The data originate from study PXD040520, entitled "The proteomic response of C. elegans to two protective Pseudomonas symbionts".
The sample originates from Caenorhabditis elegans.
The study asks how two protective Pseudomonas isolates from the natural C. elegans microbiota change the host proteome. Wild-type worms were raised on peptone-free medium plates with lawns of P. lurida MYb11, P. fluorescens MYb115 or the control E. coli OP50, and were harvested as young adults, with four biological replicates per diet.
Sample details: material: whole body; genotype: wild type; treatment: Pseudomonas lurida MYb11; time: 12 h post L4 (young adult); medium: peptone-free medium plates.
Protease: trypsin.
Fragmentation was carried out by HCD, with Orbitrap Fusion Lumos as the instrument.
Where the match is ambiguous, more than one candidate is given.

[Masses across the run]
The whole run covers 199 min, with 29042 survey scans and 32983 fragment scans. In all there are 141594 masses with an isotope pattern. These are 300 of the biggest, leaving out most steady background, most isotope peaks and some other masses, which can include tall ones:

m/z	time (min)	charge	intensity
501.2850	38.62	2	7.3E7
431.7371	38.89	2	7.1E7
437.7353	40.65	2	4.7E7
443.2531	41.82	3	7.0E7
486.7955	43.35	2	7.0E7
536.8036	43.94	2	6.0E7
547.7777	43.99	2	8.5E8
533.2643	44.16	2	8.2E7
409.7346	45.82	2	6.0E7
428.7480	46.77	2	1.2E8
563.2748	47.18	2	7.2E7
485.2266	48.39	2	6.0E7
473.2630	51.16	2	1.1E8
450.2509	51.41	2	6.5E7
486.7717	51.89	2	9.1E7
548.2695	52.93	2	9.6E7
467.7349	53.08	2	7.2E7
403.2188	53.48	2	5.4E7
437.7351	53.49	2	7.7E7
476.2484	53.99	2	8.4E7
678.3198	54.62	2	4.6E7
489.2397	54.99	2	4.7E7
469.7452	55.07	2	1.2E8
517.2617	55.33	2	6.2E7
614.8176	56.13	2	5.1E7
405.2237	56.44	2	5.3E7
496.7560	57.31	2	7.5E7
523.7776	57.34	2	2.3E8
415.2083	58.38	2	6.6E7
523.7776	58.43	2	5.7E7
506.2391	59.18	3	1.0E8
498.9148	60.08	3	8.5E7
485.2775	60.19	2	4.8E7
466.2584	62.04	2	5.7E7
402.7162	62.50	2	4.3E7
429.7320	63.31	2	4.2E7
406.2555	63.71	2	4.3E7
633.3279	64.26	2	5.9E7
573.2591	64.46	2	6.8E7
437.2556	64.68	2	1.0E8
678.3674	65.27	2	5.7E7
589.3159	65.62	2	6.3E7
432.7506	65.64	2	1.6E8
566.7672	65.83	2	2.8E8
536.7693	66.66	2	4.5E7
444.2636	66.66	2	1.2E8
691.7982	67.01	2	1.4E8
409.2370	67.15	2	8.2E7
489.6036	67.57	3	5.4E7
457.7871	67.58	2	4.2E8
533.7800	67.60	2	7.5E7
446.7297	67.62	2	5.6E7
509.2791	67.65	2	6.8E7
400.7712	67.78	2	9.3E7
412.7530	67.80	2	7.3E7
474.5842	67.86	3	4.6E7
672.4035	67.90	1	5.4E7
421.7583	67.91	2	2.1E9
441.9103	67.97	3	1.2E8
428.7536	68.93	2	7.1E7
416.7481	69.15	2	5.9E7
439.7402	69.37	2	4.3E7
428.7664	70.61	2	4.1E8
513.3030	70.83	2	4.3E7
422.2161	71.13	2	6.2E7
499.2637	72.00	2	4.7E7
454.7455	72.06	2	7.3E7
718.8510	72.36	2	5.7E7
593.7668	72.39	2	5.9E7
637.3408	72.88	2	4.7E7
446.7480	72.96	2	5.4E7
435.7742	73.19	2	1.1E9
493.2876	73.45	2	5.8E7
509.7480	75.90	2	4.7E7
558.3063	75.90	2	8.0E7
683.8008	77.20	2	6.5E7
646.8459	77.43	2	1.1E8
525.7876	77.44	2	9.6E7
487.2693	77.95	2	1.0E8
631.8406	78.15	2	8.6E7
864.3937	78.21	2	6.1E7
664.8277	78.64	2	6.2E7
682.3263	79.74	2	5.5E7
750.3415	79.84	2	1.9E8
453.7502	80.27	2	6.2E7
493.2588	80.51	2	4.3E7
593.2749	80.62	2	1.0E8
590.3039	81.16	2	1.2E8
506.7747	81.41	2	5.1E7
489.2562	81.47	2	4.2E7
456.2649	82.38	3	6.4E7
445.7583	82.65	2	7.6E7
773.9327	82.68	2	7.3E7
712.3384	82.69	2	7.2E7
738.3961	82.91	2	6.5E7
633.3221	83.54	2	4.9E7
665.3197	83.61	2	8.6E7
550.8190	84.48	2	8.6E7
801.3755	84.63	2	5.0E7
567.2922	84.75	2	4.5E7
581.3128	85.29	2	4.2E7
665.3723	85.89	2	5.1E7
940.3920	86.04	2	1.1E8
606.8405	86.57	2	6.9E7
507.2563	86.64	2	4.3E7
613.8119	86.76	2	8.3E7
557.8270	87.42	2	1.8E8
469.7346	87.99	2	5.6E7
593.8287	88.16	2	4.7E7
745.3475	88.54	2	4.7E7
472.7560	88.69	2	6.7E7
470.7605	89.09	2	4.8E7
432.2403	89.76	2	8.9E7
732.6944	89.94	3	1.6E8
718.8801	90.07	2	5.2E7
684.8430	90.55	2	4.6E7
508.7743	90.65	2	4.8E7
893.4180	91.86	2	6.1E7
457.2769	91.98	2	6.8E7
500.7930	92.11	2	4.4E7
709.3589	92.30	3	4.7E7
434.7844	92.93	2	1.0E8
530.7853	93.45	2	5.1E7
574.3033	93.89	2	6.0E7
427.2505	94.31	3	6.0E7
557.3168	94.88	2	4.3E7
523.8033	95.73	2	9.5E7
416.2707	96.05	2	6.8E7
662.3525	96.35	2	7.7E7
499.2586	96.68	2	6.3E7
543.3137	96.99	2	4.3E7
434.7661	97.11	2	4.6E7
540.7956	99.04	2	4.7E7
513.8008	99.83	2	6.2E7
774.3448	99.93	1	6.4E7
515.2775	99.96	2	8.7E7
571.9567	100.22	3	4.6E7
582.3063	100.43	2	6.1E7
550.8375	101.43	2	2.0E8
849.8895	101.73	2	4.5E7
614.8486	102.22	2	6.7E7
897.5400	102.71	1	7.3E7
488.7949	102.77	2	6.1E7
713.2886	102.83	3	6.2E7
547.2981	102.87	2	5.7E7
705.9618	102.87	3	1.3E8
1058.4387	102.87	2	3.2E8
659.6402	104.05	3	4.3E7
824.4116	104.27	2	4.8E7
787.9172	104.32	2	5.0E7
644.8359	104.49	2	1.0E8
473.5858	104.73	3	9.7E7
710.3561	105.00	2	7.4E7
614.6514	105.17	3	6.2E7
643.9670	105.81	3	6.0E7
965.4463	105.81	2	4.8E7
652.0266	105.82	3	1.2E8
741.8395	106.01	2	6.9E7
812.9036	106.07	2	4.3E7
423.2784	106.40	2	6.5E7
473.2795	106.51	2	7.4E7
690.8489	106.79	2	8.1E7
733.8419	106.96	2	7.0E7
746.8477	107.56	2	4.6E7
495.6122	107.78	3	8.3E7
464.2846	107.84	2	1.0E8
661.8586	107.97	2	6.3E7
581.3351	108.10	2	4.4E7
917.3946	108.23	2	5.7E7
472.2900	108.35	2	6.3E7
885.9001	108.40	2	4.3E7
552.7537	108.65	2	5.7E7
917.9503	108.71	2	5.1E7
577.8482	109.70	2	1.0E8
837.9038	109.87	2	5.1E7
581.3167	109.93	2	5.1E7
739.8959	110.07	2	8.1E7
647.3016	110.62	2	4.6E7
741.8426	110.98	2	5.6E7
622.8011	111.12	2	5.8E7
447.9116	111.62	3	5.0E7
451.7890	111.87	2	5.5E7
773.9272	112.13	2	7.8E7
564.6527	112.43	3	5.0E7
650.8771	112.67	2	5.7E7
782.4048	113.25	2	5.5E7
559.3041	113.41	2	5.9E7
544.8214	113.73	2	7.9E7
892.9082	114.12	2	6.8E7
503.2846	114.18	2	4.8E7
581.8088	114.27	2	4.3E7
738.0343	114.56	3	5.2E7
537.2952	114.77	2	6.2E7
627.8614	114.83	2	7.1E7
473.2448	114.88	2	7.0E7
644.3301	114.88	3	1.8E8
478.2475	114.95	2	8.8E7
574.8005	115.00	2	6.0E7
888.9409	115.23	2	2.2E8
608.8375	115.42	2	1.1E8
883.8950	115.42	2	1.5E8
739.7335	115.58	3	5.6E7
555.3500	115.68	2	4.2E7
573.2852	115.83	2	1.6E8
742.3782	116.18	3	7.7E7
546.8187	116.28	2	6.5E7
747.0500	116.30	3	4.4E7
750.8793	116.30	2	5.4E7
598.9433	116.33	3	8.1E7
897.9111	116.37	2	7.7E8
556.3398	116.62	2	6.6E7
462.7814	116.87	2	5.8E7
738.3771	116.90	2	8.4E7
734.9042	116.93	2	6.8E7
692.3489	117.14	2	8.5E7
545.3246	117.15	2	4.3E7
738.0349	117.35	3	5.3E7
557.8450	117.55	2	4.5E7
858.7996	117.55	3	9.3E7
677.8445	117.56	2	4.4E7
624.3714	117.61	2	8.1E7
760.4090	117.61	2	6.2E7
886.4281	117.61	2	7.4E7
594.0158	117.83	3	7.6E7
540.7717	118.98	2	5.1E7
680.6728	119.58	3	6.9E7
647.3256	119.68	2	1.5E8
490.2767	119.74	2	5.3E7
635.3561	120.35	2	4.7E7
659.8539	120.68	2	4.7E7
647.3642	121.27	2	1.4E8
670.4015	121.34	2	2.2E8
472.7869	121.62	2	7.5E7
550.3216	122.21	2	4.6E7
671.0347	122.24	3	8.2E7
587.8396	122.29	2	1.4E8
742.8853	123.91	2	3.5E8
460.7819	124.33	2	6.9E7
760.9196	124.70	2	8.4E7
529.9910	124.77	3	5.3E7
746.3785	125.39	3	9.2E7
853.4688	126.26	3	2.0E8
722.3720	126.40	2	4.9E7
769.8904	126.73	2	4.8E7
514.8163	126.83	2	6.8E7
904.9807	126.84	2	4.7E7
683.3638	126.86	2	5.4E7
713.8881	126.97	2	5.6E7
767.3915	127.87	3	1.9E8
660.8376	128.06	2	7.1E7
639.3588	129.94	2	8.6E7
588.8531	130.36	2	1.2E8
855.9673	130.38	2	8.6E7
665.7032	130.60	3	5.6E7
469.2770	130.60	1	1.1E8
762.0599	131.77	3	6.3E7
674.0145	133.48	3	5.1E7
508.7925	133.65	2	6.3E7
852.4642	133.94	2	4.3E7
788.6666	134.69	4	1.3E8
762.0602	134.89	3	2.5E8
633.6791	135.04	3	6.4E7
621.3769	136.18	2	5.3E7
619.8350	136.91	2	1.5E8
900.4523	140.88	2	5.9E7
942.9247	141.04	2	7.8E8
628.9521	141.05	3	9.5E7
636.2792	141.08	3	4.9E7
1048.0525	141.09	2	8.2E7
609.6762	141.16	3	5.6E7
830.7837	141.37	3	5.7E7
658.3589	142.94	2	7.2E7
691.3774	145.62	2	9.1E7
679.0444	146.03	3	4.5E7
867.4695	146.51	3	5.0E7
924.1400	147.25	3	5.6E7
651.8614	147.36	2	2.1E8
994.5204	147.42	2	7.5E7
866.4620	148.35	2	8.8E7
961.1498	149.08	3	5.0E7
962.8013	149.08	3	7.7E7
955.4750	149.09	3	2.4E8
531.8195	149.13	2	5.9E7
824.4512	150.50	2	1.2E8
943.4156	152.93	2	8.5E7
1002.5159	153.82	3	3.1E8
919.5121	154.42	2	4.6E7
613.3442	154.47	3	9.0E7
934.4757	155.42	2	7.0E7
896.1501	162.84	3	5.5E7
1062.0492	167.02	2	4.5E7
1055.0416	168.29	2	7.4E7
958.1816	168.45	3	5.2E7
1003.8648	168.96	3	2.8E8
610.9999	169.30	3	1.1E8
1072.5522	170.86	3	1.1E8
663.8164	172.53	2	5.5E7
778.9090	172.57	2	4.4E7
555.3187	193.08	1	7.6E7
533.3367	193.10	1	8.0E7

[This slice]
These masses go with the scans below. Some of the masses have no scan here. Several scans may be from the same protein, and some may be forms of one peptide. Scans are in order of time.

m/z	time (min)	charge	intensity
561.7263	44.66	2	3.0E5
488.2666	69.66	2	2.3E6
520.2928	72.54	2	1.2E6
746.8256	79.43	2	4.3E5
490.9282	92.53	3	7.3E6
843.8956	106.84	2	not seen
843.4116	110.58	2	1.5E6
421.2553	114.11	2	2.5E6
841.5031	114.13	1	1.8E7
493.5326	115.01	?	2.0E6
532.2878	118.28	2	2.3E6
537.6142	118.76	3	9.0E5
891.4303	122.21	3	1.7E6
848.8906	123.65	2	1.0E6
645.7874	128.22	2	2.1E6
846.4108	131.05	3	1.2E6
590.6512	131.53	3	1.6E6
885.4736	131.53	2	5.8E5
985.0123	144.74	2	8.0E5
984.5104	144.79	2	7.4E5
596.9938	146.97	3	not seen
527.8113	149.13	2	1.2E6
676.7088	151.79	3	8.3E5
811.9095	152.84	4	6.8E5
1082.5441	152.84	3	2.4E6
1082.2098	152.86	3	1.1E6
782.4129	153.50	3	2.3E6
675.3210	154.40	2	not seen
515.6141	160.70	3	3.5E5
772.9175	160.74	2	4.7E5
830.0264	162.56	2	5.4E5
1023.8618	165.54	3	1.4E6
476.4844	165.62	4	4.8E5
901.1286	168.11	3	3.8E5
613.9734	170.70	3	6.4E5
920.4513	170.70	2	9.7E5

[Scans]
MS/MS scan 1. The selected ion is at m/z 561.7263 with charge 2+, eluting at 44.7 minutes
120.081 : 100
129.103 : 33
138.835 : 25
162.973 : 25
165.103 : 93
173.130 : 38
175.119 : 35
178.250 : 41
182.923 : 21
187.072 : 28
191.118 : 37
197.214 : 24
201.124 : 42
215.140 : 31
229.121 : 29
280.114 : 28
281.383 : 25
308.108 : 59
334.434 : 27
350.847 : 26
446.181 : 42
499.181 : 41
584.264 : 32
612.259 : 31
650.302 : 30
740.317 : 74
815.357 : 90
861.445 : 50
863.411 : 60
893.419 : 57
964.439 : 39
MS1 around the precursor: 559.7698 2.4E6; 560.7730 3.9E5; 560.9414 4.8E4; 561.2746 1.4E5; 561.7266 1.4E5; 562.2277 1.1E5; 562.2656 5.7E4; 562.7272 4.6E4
Rank 1: FC[+57.0215]GGSHC[+57.0215]LQG - weak
What each peak is: Imm-F = 120.08, y2-NH3 = 187.07, a2 = 280.11, b2 = 308.11, y7-H2O = 740.32, y8 = 815.36

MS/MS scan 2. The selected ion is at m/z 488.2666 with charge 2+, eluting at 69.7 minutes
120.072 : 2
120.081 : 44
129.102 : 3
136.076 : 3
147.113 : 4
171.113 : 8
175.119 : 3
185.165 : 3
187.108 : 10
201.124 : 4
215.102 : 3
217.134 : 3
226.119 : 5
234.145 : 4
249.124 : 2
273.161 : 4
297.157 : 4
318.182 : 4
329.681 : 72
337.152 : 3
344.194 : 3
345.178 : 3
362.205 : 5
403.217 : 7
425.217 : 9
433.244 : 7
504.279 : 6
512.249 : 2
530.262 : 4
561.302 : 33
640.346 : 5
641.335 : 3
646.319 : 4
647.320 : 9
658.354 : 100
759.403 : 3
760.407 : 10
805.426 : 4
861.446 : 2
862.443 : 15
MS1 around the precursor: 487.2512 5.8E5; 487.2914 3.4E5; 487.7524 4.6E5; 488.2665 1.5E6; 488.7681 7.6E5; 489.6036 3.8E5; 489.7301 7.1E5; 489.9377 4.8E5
Rank 1: LGFPGAAQSK - very strong
What each peak is: Imm-F = 120.08, y1-H2O = 129.10, y1 = 147.11, b2 = 171.11, int PGA = 226.12, y2 = 234.15, int PGAA = 297.16, b3 = 318.18, y7²⁺ = 329.68, y3-H2O = 344.19, y3-NH3 = 345.18, y3 = 362.21, y8²⁺ = 403.22, int PGAAQ = 425.22, y4 = 433.24, y5 = 504.28, int PGAAQS = 512.25, y6 = 561.30, y7-H2O = 640.35, y7 = 658.35, y8 = 805.43, y9 = 862.44

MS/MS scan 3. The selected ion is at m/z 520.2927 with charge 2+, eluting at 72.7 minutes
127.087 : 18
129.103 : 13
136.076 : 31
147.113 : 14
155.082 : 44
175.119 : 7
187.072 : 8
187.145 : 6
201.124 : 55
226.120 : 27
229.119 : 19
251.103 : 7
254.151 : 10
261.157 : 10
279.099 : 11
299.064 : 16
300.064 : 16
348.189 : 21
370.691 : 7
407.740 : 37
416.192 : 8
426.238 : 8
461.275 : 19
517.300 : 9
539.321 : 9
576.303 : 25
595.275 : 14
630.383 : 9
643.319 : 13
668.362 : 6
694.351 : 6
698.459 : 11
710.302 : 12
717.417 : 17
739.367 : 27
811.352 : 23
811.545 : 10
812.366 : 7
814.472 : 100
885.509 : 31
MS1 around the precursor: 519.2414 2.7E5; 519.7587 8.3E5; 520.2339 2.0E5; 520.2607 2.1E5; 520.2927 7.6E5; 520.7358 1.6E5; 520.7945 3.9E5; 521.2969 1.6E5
Rank 1: GPAPSLQLEK - very strong
What each peak is: a2 = 127.09, y1-H2O = 129.10, y1 = 147.11, b2 = 155.08, int SL = 201.12, b3 = 226.12, y7²⁺ = 407.74, int PSLQ = 426.24, y4 = 517.30, int PSLQL = 539.32, y5 = 630.38, int PSLQLE = 668.36, y6 = 717.42, y7 = 814.47, y8 = 885.51
Probable second peptide in the scan: EGIYDISNK, 2+, precursor 519.76. Ions: b2 = 187.07, y2 = 261.16, y3 = 348.19, y4 = 461.28, y5 = 576.30, y6 = 739.37

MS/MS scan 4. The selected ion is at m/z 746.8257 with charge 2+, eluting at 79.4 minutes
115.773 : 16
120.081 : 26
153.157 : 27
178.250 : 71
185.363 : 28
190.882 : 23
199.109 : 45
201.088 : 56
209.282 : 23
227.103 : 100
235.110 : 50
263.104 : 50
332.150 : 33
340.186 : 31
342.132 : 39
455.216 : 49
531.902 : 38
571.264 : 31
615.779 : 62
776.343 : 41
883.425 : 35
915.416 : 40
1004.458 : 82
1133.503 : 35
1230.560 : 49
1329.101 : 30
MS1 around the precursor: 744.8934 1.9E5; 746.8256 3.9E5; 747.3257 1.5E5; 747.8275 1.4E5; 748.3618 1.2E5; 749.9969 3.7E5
Rank 1: FDPELDAKNDEEA - strong
What each peak is: Imm-F = 120.08, int PE-CO = 199.11, y2-H2O = 201.09, int PE = 227.10, a2 = 235.11, b2 = 263.10, int PEL = 340.19, int DPE = 342.13, int DPEL = 455.22, y11²⁺ = 615.78, y7 = 776.34, y9 = 1004.46, y10 = 1133.50, y11 = 1230.56

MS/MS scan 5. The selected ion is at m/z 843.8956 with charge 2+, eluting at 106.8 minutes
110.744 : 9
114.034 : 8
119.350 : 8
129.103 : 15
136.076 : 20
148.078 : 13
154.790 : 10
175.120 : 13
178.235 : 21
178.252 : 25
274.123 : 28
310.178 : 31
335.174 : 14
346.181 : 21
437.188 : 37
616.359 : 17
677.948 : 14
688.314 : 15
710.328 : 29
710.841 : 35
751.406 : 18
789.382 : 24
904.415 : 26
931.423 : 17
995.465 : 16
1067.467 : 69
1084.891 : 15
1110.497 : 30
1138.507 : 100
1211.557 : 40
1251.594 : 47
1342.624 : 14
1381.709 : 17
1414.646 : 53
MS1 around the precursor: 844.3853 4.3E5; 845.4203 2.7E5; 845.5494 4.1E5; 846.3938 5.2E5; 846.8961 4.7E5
Rank 1: IGTGFTDEDLAEQYK - strong
What each peak is: y1-H2O = 129.10, Imm-Y = 136.08, y2 = 310.18, y6 = 751.41, y8 = 995.47, y9 = 1110.50, y10 = 1211.56

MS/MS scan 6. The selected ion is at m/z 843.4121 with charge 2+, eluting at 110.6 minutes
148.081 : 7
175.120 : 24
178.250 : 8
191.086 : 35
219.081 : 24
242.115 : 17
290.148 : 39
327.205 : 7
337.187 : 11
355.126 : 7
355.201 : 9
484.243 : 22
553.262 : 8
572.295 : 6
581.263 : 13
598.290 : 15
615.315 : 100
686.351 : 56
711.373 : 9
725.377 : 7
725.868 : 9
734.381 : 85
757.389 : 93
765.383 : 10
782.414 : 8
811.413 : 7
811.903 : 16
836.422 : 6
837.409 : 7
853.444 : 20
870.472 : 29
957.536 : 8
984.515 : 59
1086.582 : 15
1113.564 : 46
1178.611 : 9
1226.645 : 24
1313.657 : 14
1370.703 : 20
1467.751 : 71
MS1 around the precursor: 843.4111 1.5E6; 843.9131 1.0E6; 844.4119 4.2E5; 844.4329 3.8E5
Rank 1: M[+15.9949]APGSLENLAAPIDDR - very strong
What each peak is: y1 = 175.12, a2 = 191.09, b2 = 219.08, int PGS = 242.12, y2 = 290.15, int PGSL = 355.20, int PGSLE = 484.24, y5-NH3 = 598.29, y5 = 615.32, y6 = 686.35, y14-H2O²⁺ = 725.38, y14-NH3²⁺ = 725.87, y14²⁺ = 734.38, y7 = 757.39, prec-CH4SO²⁺ = 811.41, y8-NH3 = 853.44, y8 = 870.47, y9 = 984.52, y10 = 1113.56, y11 = 1226.65, y13 = 1370.70, y14 = 1467.75

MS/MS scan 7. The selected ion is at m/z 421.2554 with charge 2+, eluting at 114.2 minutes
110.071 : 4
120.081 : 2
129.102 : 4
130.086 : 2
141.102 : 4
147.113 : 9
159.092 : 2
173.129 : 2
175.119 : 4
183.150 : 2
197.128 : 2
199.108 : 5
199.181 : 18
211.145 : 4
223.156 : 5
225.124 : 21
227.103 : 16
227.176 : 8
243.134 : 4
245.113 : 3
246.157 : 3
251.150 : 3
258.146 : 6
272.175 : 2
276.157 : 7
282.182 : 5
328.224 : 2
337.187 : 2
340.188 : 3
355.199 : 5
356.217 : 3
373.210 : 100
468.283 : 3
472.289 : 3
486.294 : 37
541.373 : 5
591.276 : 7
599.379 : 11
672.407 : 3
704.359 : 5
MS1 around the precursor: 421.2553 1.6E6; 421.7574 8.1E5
Rank 1: [+42.0106]-SLIIPEK - very strong
What each peak is: y1-H2O = 129.10, y1-NH3 = 130.09, y1 = 147.11, int IP-CO = 183.15, int PE-CO = 199.11, int LI-CO = 199.18, int IP = 211.15, b2-H2O = 225.12, int PE = 227.10, int LI = 227.18, b2 = 243.13, y2-H2O = 258.15, y2 = 276.16, a3 = 328.22, int IPE = 340.19, y3-H2O = 355.20, b3 = 356.22, y3 = 373.21, y4-H2O = 468.28, y4 = 486.29, y5 = 599.38

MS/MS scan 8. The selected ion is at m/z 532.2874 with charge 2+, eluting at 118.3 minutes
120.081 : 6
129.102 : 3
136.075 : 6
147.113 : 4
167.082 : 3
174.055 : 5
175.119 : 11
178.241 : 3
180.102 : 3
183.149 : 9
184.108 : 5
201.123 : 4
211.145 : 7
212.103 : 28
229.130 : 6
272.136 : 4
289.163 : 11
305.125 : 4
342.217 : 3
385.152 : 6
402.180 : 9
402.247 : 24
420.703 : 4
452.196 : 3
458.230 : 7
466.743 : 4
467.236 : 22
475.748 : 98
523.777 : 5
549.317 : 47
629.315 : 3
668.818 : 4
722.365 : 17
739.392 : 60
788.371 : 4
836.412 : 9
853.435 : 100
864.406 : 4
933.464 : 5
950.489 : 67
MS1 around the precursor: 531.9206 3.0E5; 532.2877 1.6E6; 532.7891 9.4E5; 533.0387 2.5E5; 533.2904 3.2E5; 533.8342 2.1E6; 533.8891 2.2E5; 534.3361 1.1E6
Rank 1: IPNW[+3.9949]FLNR - strong
What each peak is: Imm-F = 120.08, y1 = 175.12, a2 = 183.15, int PN-CO = 184.11, b2 = 211.15, int PN = 212.10, y2-NH3 = 272.14, y2 = 289.16, int NW[+3.9949] = 305.13, int PNW[+3.9949] = 402.18, y3 = 402.25, int NW[+3.9949]F = 452.20, y7-NH3²⁺ = 467.24, y7²⁺ = 475.75, prec-NH3²⁺ = 523.78, y4 = 549.32, y5-NH3 = 722.37, y5 = 739.39, y6-NH3 = 836.41, y6 = 853.44, y7-NH3 = 933.46, y7 = 950.49

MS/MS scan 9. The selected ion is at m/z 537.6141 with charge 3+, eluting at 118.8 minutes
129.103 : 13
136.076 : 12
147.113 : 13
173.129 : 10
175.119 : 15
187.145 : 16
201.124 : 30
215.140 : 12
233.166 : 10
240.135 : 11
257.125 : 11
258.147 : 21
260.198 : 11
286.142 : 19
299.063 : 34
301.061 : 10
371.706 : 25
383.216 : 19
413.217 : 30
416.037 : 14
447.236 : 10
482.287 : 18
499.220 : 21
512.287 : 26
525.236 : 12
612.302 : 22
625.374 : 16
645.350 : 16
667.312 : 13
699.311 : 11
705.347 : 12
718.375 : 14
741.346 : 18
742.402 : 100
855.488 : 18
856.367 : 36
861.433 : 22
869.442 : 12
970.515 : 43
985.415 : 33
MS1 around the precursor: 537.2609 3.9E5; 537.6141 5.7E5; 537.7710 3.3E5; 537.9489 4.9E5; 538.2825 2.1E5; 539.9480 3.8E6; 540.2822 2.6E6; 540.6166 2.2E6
Rank 1: N[+0.9840]GLANAVDLPYVAHR - strong
What each peak is: Imm-Y = 136.08, y1 = 175.12, int ANA = 257.13, a3 = 258.15, b3 = 286.14, y6²⁺ = 371.71, y3 = 383.22, y4 = 482.29, b6-NH3 = 525.24, y5 = 645.35, y6 = 742.40, y7 = 855.49, b9 = 869.44, y8 = 970.52

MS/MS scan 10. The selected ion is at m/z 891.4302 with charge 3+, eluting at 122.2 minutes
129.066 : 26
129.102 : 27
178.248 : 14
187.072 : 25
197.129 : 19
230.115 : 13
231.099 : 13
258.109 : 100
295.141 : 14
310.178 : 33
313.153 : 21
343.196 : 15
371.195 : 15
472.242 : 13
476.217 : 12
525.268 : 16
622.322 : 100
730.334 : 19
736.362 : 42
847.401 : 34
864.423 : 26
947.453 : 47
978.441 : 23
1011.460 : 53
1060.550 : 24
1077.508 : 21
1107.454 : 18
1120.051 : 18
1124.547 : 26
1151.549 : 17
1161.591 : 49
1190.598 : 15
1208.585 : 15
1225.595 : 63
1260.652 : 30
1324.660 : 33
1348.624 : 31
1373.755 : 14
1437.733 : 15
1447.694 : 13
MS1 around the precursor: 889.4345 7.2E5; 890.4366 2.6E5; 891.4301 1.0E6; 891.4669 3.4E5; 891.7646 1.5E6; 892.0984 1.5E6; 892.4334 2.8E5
Rank 1: AGELTEEDFDKIVTIM[+15.9949]QNPSQYK - very strong
What each peak is: b2 = 129.07, y1-H2O = 129.10, int GE = 187.07, a3 = 230.12, int TE = 231.10, b3 = 258.11, int PSQ-H2O = 295.14, y2 = 310.18, int PSQ = 313.15, a4 = 343.20, b4 = 371.20, b5 = 472.24, int PSQY = 476.22, y4 = 525.27, y5 = 622.32, b7 = 730.33, y6 = 736.36, y7-NH3 = 847.40, y7 = 864.42, y8 = 1011.46, y9-CH4SO = 1060.55, b10 = 1107.45, y9 = 1124.55, y19²⁺ = 1151.55, y10-CH4SO = 1161.59, y10-NH3 = 1208.59, y10 = 1225.60, y11 = 1324.66, b12 = 1348.62, y12-CH4SO = 1373.76, y12 = 1437.73, b13 = 1447.69

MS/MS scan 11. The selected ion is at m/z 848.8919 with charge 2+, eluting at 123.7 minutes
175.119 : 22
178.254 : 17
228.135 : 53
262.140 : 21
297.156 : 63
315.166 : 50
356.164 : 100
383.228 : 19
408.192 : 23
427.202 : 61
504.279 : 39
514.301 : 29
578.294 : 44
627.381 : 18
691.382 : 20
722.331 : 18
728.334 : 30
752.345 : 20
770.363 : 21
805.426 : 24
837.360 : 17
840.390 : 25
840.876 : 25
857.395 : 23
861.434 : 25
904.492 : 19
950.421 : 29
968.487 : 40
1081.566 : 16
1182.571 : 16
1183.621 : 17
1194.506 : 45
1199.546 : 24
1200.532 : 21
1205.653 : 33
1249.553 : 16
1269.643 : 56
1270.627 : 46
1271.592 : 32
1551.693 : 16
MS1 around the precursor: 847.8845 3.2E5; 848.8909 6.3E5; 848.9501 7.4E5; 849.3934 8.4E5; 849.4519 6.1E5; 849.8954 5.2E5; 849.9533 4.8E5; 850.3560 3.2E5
Rank 1: C[+39.9949]VLAANDLSHNAWDK - moderate
What each peak is: y2 = 262.14, b3 = 356.16, b4 = 427.20, y6-H2O = 752.35, y6 = 770.36, b8 = 840.39, y7 = 857.40, y10 = 1199.55, b12 = 1249.55

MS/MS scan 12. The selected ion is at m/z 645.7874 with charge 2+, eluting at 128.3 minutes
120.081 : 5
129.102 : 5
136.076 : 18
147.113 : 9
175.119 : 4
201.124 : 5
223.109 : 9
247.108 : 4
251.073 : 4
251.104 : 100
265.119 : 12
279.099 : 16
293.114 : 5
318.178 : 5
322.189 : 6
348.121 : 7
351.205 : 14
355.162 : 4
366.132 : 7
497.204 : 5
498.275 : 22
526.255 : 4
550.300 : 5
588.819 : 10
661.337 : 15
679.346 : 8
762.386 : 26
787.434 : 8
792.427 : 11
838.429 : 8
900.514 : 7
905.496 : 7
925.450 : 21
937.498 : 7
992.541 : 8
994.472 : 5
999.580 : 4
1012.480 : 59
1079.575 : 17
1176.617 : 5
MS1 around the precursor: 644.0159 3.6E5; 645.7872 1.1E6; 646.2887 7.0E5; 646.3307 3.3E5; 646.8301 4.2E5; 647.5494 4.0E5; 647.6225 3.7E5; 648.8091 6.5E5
Rank 1: DYSYTYFGFK - very strong
What each peak is: Imm-F = 120.08, y1-H2O = 129.10, Imm-Y = 136.08, y1 = 147.11, int YT-H2O = 247.11, a2 = 251.10, int YT = 265.12, b2 = 279.10, b3-H2O = 348.12, y3 = 351.21, b3 = 366.13, y4 = 498.28, y5 = 661.34, y6 = 762.39, y7 = 925.45, y8-H2O = 994.47, y8 = 1012.48
Probable second peptide in the scan: IPSSLLEVEFR, 2+, precursor 645.36. Ions: y1 = 175.12, y2 = 322.19, y4 = 550.30, y5 = 679.35, y6 = 792.43, y8 = 992.54, y9 = 1079.58

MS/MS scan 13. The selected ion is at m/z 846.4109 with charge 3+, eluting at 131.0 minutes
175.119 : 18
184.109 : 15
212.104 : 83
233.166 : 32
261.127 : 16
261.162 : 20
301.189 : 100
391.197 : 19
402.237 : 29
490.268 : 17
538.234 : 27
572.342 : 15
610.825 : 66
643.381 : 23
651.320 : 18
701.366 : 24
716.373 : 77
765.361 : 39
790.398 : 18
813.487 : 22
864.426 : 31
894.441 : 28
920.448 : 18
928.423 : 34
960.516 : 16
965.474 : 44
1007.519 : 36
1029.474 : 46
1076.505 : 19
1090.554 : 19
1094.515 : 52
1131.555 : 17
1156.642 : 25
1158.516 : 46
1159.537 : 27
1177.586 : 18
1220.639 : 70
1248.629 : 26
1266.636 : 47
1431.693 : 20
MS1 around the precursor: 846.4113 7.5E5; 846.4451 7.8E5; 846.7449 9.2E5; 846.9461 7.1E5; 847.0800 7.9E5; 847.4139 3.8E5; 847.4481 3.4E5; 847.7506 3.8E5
Rank 1: VSIGIHGDDITSAIETYNLM[+15.9949]SER - very strong
What each peak is: y1 = 175.12, y3 = 391.20, y4 = 538.23, y5 = 651.32, y6-CH4SO = 701.37, y6 = 765.36, y7-CH4SO = 864.43, b9 = 894.44, y7 = 928.42, y8-CH4SO = 965.47, b10 = 1007.52, y8 = 1029.47, b11-H2O = 1090.55, y9-CH4SO = 1094.52, y9 = 1158.52, b12-H2O = 1177.59, b13-H2O = 1248.63, b13 = 1266.64

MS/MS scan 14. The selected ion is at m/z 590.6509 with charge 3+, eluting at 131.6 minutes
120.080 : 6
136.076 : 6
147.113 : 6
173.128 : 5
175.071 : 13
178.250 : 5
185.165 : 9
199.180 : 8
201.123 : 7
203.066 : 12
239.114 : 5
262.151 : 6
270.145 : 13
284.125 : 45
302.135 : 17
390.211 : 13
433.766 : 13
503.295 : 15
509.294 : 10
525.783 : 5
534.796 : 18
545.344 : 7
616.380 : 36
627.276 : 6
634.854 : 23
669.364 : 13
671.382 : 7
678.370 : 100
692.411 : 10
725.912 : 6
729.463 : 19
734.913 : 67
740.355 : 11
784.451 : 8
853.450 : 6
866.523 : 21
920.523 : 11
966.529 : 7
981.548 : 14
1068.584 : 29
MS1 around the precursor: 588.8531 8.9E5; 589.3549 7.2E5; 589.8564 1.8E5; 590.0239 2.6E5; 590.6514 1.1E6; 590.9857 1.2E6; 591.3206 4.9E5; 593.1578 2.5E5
Rank 1: DSVISSISDHILIQSR - very strong
What each peak is: int IS-CO = 173.13, a2 = 175.07, int IS = 201.12, b2 = 203.07, y2 = 262.15, b3-H2O = 284.13, b3 = 302.14, y3 = 390.21, y7²⁺ = 433.77, y4 = 503.30, y9²⁺ = 534.80, y5 = 616.38, y11²⁺ = 634.85, y12-H2O²⁺ = 669.36, y12²⁺ = 678.37, y13-H2O²⁺ = 725.91, y6 = 729.46, y13²⁺ = 734.91, y14²⁺ = 784.45, y7 = 866.52, y8 = 981.55, y9 = 1068.58

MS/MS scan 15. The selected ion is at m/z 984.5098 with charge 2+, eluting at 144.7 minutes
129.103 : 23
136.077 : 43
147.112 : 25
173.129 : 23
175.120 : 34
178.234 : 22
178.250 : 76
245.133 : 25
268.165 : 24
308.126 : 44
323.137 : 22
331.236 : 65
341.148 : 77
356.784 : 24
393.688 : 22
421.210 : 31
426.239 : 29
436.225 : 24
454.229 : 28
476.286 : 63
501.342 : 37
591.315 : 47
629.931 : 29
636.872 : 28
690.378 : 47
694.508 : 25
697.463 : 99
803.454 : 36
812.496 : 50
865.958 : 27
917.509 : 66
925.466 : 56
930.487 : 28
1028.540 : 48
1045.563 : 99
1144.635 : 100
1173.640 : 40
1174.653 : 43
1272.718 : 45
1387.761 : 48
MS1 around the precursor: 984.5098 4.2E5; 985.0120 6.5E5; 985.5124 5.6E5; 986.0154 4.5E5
Rank 1: LSYGLNM[+15.9949]DFVDPVAVAIK - strong
What each peak is: y1-H2O = 129.10, Imm-Y = 136.08, y1 = 147.11, a2 = 173.13, int PVA = 268.17, int SYG = 308.13, y3 = 331.24, b4 = 421.21, y5 = 501.34, y7 = 697.46, y8 = 812.50

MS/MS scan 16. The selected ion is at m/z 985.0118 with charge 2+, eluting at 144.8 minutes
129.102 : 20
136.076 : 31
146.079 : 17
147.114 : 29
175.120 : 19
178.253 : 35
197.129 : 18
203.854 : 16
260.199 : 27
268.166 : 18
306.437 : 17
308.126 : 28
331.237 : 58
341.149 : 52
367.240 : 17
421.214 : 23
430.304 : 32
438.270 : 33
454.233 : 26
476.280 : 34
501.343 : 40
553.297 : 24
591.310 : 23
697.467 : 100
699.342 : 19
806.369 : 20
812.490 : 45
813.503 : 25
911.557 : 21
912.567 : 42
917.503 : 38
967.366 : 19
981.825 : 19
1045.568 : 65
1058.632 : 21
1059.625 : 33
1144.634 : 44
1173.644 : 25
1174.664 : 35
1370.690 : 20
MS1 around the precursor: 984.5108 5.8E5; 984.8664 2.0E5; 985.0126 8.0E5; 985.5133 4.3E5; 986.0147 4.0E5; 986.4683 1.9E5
Rank 1: LSYGLNM[+15.9949]DFVDPVAVAIK selected as M+1 - very strong
What each peak is: y1-H2O = 129.10, Imm-Y = 136.08, y1 = 147.11, y2 = 260.20, int PVA = 268.17, int SYG = 308.13, y3 = 331.24, b4 = 421.21, y4 = 430.30, y5 = 501.34, y7 = 697.47, y8 = 812.49, y9 = 911.56, y9 iso1 = 912.57, y10 = 1058.63, y11 = 1173.64

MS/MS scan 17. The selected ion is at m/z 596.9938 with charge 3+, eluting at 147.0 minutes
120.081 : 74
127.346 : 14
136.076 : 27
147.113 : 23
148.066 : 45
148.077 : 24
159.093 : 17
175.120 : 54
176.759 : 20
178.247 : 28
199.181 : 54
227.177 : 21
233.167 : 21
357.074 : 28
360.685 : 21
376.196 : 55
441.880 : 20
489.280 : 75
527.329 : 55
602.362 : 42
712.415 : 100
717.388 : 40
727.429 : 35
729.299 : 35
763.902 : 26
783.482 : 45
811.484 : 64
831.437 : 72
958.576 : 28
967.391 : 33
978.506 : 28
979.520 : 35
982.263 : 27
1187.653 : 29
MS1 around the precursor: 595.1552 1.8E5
Rank 1: RIGSIANVFNDLLSGGR - very strong
What each peak is: Imm-F = 120.08, y1 = 175.12, int LL-CO = 199.18, int LL = 227.18, y4 = 376.20, y5 = 489.28, b5 = 527.33, y6 = 602.36, b7 = 712.42, y7 = 717.39, b8 = 811.48, y8 = 831.44, y9 = 978.51

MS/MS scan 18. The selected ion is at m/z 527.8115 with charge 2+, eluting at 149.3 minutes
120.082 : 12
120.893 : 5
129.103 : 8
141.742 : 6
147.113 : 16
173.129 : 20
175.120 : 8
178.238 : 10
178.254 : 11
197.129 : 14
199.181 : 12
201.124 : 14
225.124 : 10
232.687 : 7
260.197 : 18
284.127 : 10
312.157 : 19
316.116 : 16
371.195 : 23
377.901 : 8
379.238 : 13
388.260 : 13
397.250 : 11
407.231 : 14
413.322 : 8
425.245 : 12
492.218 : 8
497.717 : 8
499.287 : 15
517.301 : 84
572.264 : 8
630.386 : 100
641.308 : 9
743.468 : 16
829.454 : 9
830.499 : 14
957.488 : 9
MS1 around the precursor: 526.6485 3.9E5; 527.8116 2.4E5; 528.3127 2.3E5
Rank 1: [-17.0265]-QLSLIEQLK - very strong
What each peak is: y1-H2O = 129.10, y1 = 147.11, int LS-CO = 173.13, a2 = 197.13, int LS = 201.12, b2 = 225.12, y2 = 260.20, b3 = 312.16, int IEQ = 371.20, y3 = 388.26, a4 = 397.25, b4-H2O = 407.23, b4 = 425.25, y4-H2O = 499.29, y4 = 517.30, y5 = 630.39, y6 = 743.47, y7 = 830.50

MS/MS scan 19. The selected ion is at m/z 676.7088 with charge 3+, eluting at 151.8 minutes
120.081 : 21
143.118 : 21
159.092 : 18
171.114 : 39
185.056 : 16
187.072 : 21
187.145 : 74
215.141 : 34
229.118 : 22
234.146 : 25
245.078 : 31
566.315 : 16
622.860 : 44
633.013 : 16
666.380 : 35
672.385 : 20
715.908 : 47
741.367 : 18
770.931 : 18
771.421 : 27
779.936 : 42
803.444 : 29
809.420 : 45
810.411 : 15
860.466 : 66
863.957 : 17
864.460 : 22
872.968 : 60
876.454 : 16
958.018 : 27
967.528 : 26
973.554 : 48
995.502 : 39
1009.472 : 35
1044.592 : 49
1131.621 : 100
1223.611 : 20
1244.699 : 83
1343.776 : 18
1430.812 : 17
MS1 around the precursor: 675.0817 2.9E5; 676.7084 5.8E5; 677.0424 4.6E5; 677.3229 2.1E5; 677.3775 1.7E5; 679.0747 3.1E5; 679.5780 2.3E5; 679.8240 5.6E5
Rank 1: IGLGEQSVLSALGHAFTLSK - very strong
What each peak is: Imm-F = 120.08, a2 = 143.12, b2 = 171.11, int GE = 187.07, int TL-CO = 187.15, int TL = 215.14, y2 = 234.15, y11²⁺ = 566.32, y12²⁺ = 622.86, y6 = 666.38, y13²⁺ = 672.39, y14²⁺ = 715.91, y15-H2O²⁺ = 770.93, y15-NH3²⁺ = 771.42, y15²⁺ = 779.94, y7 = 803.44, y8 = 860.47, y17-H2O²⁺ = 863.96, y17-NH3²⁺ = 864.46, y17²⁺ = 872.97, y19²⁺ = 958.02, y9 = 973.55, y10 = 1044.59, y11 = 1131.62, y12 = 1244.70, y13 = 1343.78, y14 = 1430.81

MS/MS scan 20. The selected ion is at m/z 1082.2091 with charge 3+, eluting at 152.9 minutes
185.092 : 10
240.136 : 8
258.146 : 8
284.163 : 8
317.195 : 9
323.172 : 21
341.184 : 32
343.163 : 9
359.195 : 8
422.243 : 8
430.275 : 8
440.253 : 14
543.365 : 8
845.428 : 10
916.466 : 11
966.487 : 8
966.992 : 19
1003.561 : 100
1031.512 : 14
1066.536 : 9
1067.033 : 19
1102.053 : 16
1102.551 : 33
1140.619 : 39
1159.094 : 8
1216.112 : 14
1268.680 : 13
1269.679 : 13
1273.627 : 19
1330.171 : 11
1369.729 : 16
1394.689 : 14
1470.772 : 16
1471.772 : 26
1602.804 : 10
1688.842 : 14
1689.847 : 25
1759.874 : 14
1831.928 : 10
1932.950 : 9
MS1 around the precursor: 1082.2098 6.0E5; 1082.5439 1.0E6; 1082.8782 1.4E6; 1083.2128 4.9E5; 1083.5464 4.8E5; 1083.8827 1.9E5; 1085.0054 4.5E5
Rank 1: GVTTVELDNLAAETAASMTTQHPEYALLAAR - very strong
What each peak is: b3-H2O = 240.14, b3 = 258.15, y3 = 317.20, b4-H2O = 341.18, int LDN = 343.16, b4 = 359.20, y4 = 430.28, b5-H2O = 440.25, y5 = 543.37, y18²⁺ = 966.49, y18²⁺ iso1 = 966.99, y9 = 1003.56, y20²⁺ = 1066.54, y20²⁺ iso1 = 1067.03, y21²⁺ = 1102.05, y21²⁺ iso1 = 1102.55, y10 = 1140.62, y11 = 1268.68, y11 iso1 = 1269.68, y12 = 1369.73, y13 = 1470.77, y13 iso1 = 1471.77, y15 = 1688.84, y15 iso1 = 1689.85, y16 = 1759.87

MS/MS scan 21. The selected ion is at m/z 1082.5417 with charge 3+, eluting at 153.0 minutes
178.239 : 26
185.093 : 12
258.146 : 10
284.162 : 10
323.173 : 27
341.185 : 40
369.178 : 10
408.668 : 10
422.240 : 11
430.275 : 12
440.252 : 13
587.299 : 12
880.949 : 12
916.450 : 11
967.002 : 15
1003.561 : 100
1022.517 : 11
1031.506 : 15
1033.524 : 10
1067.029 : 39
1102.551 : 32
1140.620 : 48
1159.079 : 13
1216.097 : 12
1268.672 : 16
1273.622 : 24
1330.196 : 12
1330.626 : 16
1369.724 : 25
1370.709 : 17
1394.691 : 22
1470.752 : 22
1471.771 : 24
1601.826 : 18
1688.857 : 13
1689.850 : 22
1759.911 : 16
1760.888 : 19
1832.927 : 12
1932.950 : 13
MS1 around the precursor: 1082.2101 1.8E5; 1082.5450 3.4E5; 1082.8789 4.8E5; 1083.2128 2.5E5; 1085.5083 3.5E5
Compared with scan 20, this peptide measures about 1.00 Da heavier. Shared peaks include that scan's b3, y4, y9 and y10. Shifted by that mass, divided by the ion's charge: that scan's y12 to 1370.71, y13 to 1471.77, y15 to 1689.85, y16 to 1760.89, y18²⁺ to 967.00.
Rank 1: GVTTVELDNLAAETAASMTTQ[+0.9840]HPEYALLAAR - weak
What each peak is: b3 = 258.15, b4-H2O = 341.19, y4 = 430.28, b5-H2O = 440.25, b6 = 587.30, y16²⁺ = 880.95, y17²⁺ = 916.45, y18²⁺ = 967.00, y9 = 1003.56, y19-H2O²⁺ = 1022.52, y19²⁺ = 1031.51, y20²⁺ = 1067.03, y21²⁺ = 1102.55, y10 = 1140.62, y22²⁺ = 1159.08, y23²⁺ = 1216.10, y24²⁺ = 1273.62, y12 = 1370.71, y26²⁺ = 1394.69, y13 = 1471.77, y15 = 1689.85, y16 = 1760.89, y18 = 1932.95

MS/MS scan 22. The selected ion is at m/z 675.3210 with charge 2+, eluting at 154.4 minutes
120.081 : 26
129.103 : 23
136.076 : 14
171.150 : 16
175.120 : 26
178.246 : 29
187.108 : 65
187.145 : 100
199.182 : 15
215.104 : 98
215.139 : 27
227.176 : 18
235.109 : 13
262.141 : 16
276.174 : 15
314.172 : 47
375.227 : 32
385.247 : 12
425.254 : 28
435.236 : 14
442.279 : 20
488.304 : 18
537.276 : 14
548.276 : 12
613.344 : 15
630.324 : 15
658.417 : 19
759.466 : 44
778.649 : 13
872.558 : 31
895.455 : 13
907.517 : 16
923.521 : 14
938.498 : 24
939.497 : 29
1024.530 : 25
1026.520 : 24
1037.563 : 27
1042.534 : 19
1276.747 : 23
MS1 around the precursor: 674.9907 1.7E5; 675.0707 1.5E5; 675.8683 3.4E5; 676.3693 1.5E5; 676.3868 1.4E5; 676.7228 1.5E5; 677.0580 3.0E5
Rank 1: unidentified

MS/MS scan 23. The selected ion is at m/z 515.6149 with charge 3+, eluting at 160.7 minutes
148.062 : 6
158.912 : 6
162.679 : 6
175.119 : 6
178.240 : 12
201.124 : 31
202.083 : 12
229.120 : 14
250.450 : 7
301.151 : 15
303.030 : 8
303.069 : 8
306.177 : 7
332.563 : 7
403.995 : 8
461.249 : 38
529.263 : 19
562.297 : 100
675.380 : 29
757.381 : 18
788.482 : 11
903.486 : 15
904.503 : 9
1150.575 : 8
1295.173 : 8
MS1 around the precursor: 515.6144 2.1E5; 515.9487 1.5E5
Rank 1: DLSNVLDIITSAQR - very strong
What each peak is: y1 = 175.12, a2 = 201.12, int SN = 202.08, b2 = 229.12, int SNV = 301.15, y4 = 461.25, b5 = 529.26, y5 = 562.30, y6 = 675.38, b7 = 757.38, y8 = 903.49

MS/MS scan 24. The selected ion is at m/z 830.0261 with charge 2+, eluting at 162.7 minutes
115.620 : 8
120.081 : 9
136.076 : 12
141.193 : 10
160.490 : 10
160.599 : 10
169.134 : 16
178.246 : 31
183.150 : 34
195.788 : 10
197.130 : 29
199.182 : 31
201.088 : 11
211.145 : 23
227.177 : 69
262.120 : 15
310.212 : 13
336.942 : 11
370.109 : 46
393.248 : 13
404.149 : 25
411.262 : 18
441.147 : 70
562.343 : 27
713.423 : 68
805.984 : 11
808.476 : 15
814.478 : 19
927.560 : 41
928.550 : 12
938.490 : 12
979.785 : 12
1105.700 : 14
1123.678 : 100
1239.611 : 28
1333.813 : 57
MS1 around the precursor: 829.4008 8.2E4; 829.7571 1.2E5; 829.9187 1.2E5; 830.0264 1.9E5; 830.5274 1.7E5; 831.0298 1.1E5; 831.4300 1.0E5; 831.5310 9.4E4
Rank 1: IIVPIPVLTPLENLK - strong
What each peak is: int VP-CO = 169.13, int PI-CO = 183.15, int VP = 197.13, a2 = 199.18, int PI = 211.15, b2 = 227.18, int IVP = 310.21, int PVLT = 411.26, y10²⁺ = 562.34, y6 = 713.42, y7 = 814.48, y8 = 927.56, y10 = 1123.68, y12 = 1333.81

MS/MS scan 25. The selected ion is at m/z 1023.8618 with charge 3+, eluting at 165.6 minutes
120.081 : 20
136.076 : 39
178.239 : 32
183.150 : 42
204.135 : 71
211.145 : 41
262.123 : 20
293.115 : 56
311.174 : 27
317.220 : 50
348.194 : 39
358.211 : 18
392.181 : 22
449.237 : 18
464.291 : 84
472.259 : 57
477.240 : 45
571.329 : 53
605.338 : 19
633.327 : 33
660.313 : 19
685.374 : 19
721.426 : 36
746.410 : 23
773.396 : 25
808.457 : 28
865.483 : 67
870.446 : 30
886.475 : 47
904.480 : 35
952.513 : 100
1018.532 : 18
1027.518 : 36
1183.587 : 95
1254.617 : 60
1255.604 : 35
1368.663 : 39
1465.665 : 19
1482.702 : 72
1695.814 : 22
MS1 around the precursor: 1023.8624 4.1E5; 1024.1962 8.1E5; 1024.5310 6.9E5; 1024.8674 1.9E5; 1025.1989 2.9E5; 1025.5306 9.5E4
Rank 1: ALYEVGLTGIPIFNVNNAC[+57.0215]ASGSSGLFLGK - very strong
What each peak is: Imm-F = 120.08, Imm-Y = 136.08, int IP-CO = 183.15, y2 = 204.14, int IP = 211.15, int YE = 293.12, y3 = 317.22, b3 = 348.19, int PIF = 358.21, int YEV = 392.18, y4 = 464.29, int PIFN = 472.26, b4 = 477.24, int PIFNV = 571.33, b6 = 633.33, y7 = 721.43, b7 = 746.41, y8 = 808.46, y9 = 865.48, b9-H2O = 886.48, b9 = 904.48, y10 = 952.51, y12 = 1183.59, y13 = 1254.62, y14 = 1368.66, y15-NH3 = 1465.67, y15 = 1482.70, y17 = 1695.81

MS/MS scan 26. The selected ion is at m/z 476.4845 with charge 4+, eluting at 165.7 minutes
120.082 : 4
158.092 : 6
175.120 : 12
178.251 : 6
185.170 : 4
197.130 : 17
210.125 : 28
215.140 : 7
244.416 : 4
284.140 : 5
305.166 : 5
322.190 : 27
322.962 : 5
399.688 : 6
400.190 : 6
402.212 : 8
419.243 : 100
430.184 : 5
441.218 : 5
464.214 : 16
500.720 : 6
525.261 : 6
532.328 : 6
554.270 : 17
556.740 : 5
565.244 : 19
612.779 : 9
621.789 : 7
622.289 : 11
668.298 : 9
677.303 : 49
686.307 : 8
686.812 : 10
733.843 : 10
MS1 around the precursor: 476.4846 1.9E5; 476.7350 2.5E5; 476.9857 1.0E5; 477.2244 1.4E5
Rank 1: none found

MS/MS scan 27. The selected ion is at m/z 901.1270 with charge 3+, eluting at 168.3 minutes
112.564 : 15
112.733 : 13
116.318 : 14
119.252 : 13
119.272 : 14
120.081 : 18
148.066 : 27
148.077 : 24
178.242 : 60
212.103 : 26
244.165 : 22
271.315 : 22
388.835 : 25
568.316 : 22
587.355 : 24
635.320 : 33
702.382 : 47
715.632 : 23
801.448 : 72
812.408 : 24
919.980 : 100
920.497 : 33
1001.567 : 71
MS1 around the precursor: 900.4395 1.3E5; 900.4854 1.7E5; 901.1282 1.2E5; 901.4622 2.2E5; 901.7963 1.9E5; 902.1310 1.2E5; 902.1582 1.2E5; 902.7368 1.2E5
Rank 1: DLPNYLFPPINESEASIVDIEAVR - weak
What each peak is: Imm-F = 120.08, int PN = 212.10, y5 = 587.36, int PNYLF = 635.32, y6 = 702.38, y7 = 801.45, y17²⁺ = 919.98, y9 = 1001.57

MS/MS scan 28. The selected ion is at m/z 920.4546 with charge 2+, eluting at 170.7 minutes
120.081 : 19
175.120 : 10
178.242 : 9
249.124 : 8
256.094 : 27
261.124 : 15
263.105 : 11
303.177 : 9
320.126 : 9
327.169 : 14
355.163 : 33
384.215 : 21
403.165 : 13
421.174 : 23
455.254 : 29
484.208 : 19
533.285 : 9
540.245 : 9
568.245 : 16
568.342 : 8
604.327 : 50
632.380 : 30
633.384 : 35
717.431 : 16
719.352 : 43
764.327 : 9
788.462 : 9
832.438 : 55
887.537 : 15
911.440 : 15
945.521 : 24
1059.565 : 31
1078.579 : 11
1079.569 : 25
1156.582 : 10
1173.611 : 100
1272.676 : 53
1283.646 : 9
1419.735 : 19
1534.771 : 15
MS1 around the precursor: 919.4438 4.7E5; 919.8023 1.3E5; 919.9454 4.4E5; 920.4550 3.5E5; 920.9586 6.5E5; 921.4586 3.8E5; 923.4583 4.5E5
Rank 1: TGFDFVNNLIDAMVQR - very strong
What each peak is: Imm-F = 120.08, y1 = 175.12, int FD = 263.11, y2 = 303.18, int GFD = 320.13, b4-H2O = 403.17, b4 = 421.17, y4 = 533.29, a5 = 540.25, b5 = 568.25, y5 = 604.33, y6 = 719.35, b7-NH3 = 764.33, y7 = 832.44, y8 = 945.52, y9 = 1059.57, y10-NH3 = 1156.58, y10 = 1173.61, y11 = 1272.68, y12 = 1419.74, y13 = 1534.77

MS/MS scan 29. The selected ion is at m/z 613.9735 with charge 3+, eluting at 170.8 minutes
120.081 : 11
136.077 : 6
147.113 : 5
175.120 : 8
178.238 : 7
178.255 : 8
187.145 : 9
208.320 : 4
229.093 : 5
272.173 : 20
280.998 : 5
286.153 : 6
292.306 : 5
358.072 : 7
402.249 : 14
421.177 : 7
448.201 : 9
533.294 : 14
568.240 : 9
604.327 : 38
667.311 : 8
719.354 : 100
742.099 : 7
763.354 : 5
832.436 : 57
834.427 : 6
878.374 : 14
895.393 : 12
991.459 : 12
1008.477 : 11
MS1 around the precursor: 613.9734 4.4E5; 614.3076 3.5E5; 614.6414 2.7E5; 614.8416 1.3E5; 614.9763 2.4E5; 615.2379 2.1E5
The same neutral mass as scan 28, in a different charge state and at about the same time. The peaks in common include scan 28's b4, b5, y1, y4, y5, y6 and y7.
Rank 1: TGFDFVNNLIDAMVQR - very strong
What each peak is: Imm-F = 120.08, y1 = 175.12, int NN = 229.09, y2-NH3 = 286.15, y3 = 402.25, b4 = 421.18, y4 = 533.29, b5 = 568.24, y5 = 604.33, b6 = 667.31, y6 = 719.35, b7-H2O = 763.35, y7 = 832.44, b8-NH3 = 878.37, b8 = 895.39, b9-NH3 = 991.46, b9 = 1008.48

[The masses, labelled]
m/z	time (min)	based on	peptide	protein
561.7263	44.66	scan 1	FC[+57.0215]GGSHC[+57.0215]LQG (uncertain)	DUF19 domain-containing protein (Q22562), if the peptide is right
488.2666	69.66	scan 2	LGFPGAAQSK	daf-22
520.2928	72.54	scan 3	GPAPSLQLEK	FH2 domain-containing protein (Q9N362)
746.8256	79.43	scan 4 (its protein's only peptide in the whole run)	FDPELDAKNDEEA	chp-1 (rests on one peptide)
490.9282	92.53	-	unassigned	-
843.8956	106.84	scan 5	IGTGFTDEDLAEQYK	lig-1
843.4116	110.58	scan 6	M[+15.9949]APGSLENLAAPIDDR	daf-22
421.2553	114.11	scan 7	[+42.0106]-SLIIPEK	rps-18
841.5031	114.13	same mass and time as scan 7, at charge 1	[+42.0106]-SLIIPEK	rps-18
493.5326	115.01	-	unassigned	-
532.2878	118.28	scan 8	IPNW[+3.9949]FLNR	rps-18
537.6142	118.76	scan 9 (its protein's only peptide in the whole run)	N[+0.9840]GLANAVDLPYVAHR	Pept_C1 domain-containing protein (Q21810) (rests on one peptide)
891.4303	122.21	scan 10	AGELTEEDFDKIVTIM[+15.9949]QNPSQYK	rps-18
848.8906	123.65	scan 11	C[+39.9949]VLAANDLSHNAWDK (uncertain)	DUF19 domain-containing protein (Q22562), if the peptide is right
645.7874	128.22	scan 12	DYSYTYFGFK	rnr-1
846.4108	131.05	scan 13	VSIGIHGDDITSAIETYNLM[+15.9949]SER	rnr-1
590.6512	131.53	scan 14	DSVISSISDHILIQSR	DUF19 domain-containing protein (Q22562)
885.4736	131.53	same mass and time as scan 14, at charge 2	DSVISSISDHILIQSR	DUF19 domain-containing protein (Q22562)
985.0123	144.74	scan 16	LSYGLNM[+15.9949]DFVDPVAVAIK selected as M+1	rnr-1
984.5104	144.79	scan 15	LSYGLNM[+15.9949]DFVDPVAVAIK	rnr-1
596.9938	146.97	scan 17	RIGSIANVFNDLLSGGR	DUF19 domain-containing protein (Q22562)
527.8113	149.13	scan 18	[-17.0265]-QLSLIEQLK	FH2 domain-containing protein (Q9N362)
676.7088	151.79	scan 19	IGLGEQSVLSALGHAFTLSK	lig-1
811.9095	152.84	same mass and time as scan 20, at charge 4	GVTTVELDNLAAETAASMTTQHPEYALLAAR	rnr-1
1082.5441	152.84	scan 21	GVTTVELDNLAAETAASMTTQ[+0.9840]HPEYALLAAR (uncertain)	rnr-1, if the peptide is right
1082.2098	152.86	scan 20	GVTTVELDNLAAETAASMTTQHPEYALLAAR	rnr-1
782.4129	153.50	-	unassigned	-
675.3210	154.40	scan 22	unassigned	-
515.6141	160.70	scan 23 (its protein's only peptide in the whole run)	DLSNVLDIITSAQR	cdc-73 (rests on one peptide)
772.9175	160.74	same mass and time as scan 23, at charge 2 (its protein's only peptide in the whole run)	DLSNVLDIITSAQR	cdc-73 (rests on one peptide)
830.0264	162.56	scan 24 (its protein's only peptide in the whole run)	IIVPIPVLTPLENLK	met-2 (rests on one peptide)
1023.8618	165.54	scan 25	ALYEVGLTGIPIFNVNNAC[+57.0215]ASGSSGLFLGK	daf-22
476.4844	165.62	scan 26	unassigned	-
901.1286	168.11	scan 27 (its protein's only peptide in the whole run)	DLPNYLFPPINESEASIVDIEAVR (uncertain)	aak-2, if the peptide is right (rests on one peptide)
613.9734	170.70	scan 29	TGFDFVNNLIDAMVQR	DUF19 domain-containing protein (Q22562)
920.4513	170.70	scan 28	TGFDFVNNLIDAMVQR	DUF19 domain-containing protein (Q22562)

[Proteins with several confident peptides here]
- Scans 2, 6 and 25: 3 peptides of Non-specific lipid-transfer protein-like 2 (daf-22, G5EDP2). These scans cover residues 69-98, 117-132 and 402-411 of its 412 residues.
- Scans 3 and 18: 2 peptides of FH2 domain-containing protein (CELE_Y55F3AM.13, Q9N362). These scans cover residues 56-64 and 239-248 of its 354 residues.
- Scans 5 and 19: 2 peptides of DNA ligase 1 (lig-1, Q27474). These scans cover residues 183-202 and 515-529 of its 773 residues.
- Scans 7, 8 and 10: 3 peptides of Small ribosomal subunit protein uS13 (rps-18, O18240). These scans cover residues 2-8 and 56-86 of its 154 residues.
- Scans 12, 13, 15, 16 and 20: 4 peptides of Ribonucleoside-diphosphate reductase large subunit (rnr-1, Q03604). These scans cover residues 31-48, 56-86, 146-155 and 180-202 of its 788 residues. Scan 21 may belong here too.
- Scans 14, 17, 28 and 29: 3 peptides of DUF19 domain-containing protein (CELE_T19B10.2, Q22562). These scans cover residues 163-178, 248-264 and 340-355 of its 368 residues. Scans 1 and 11 may belong here too.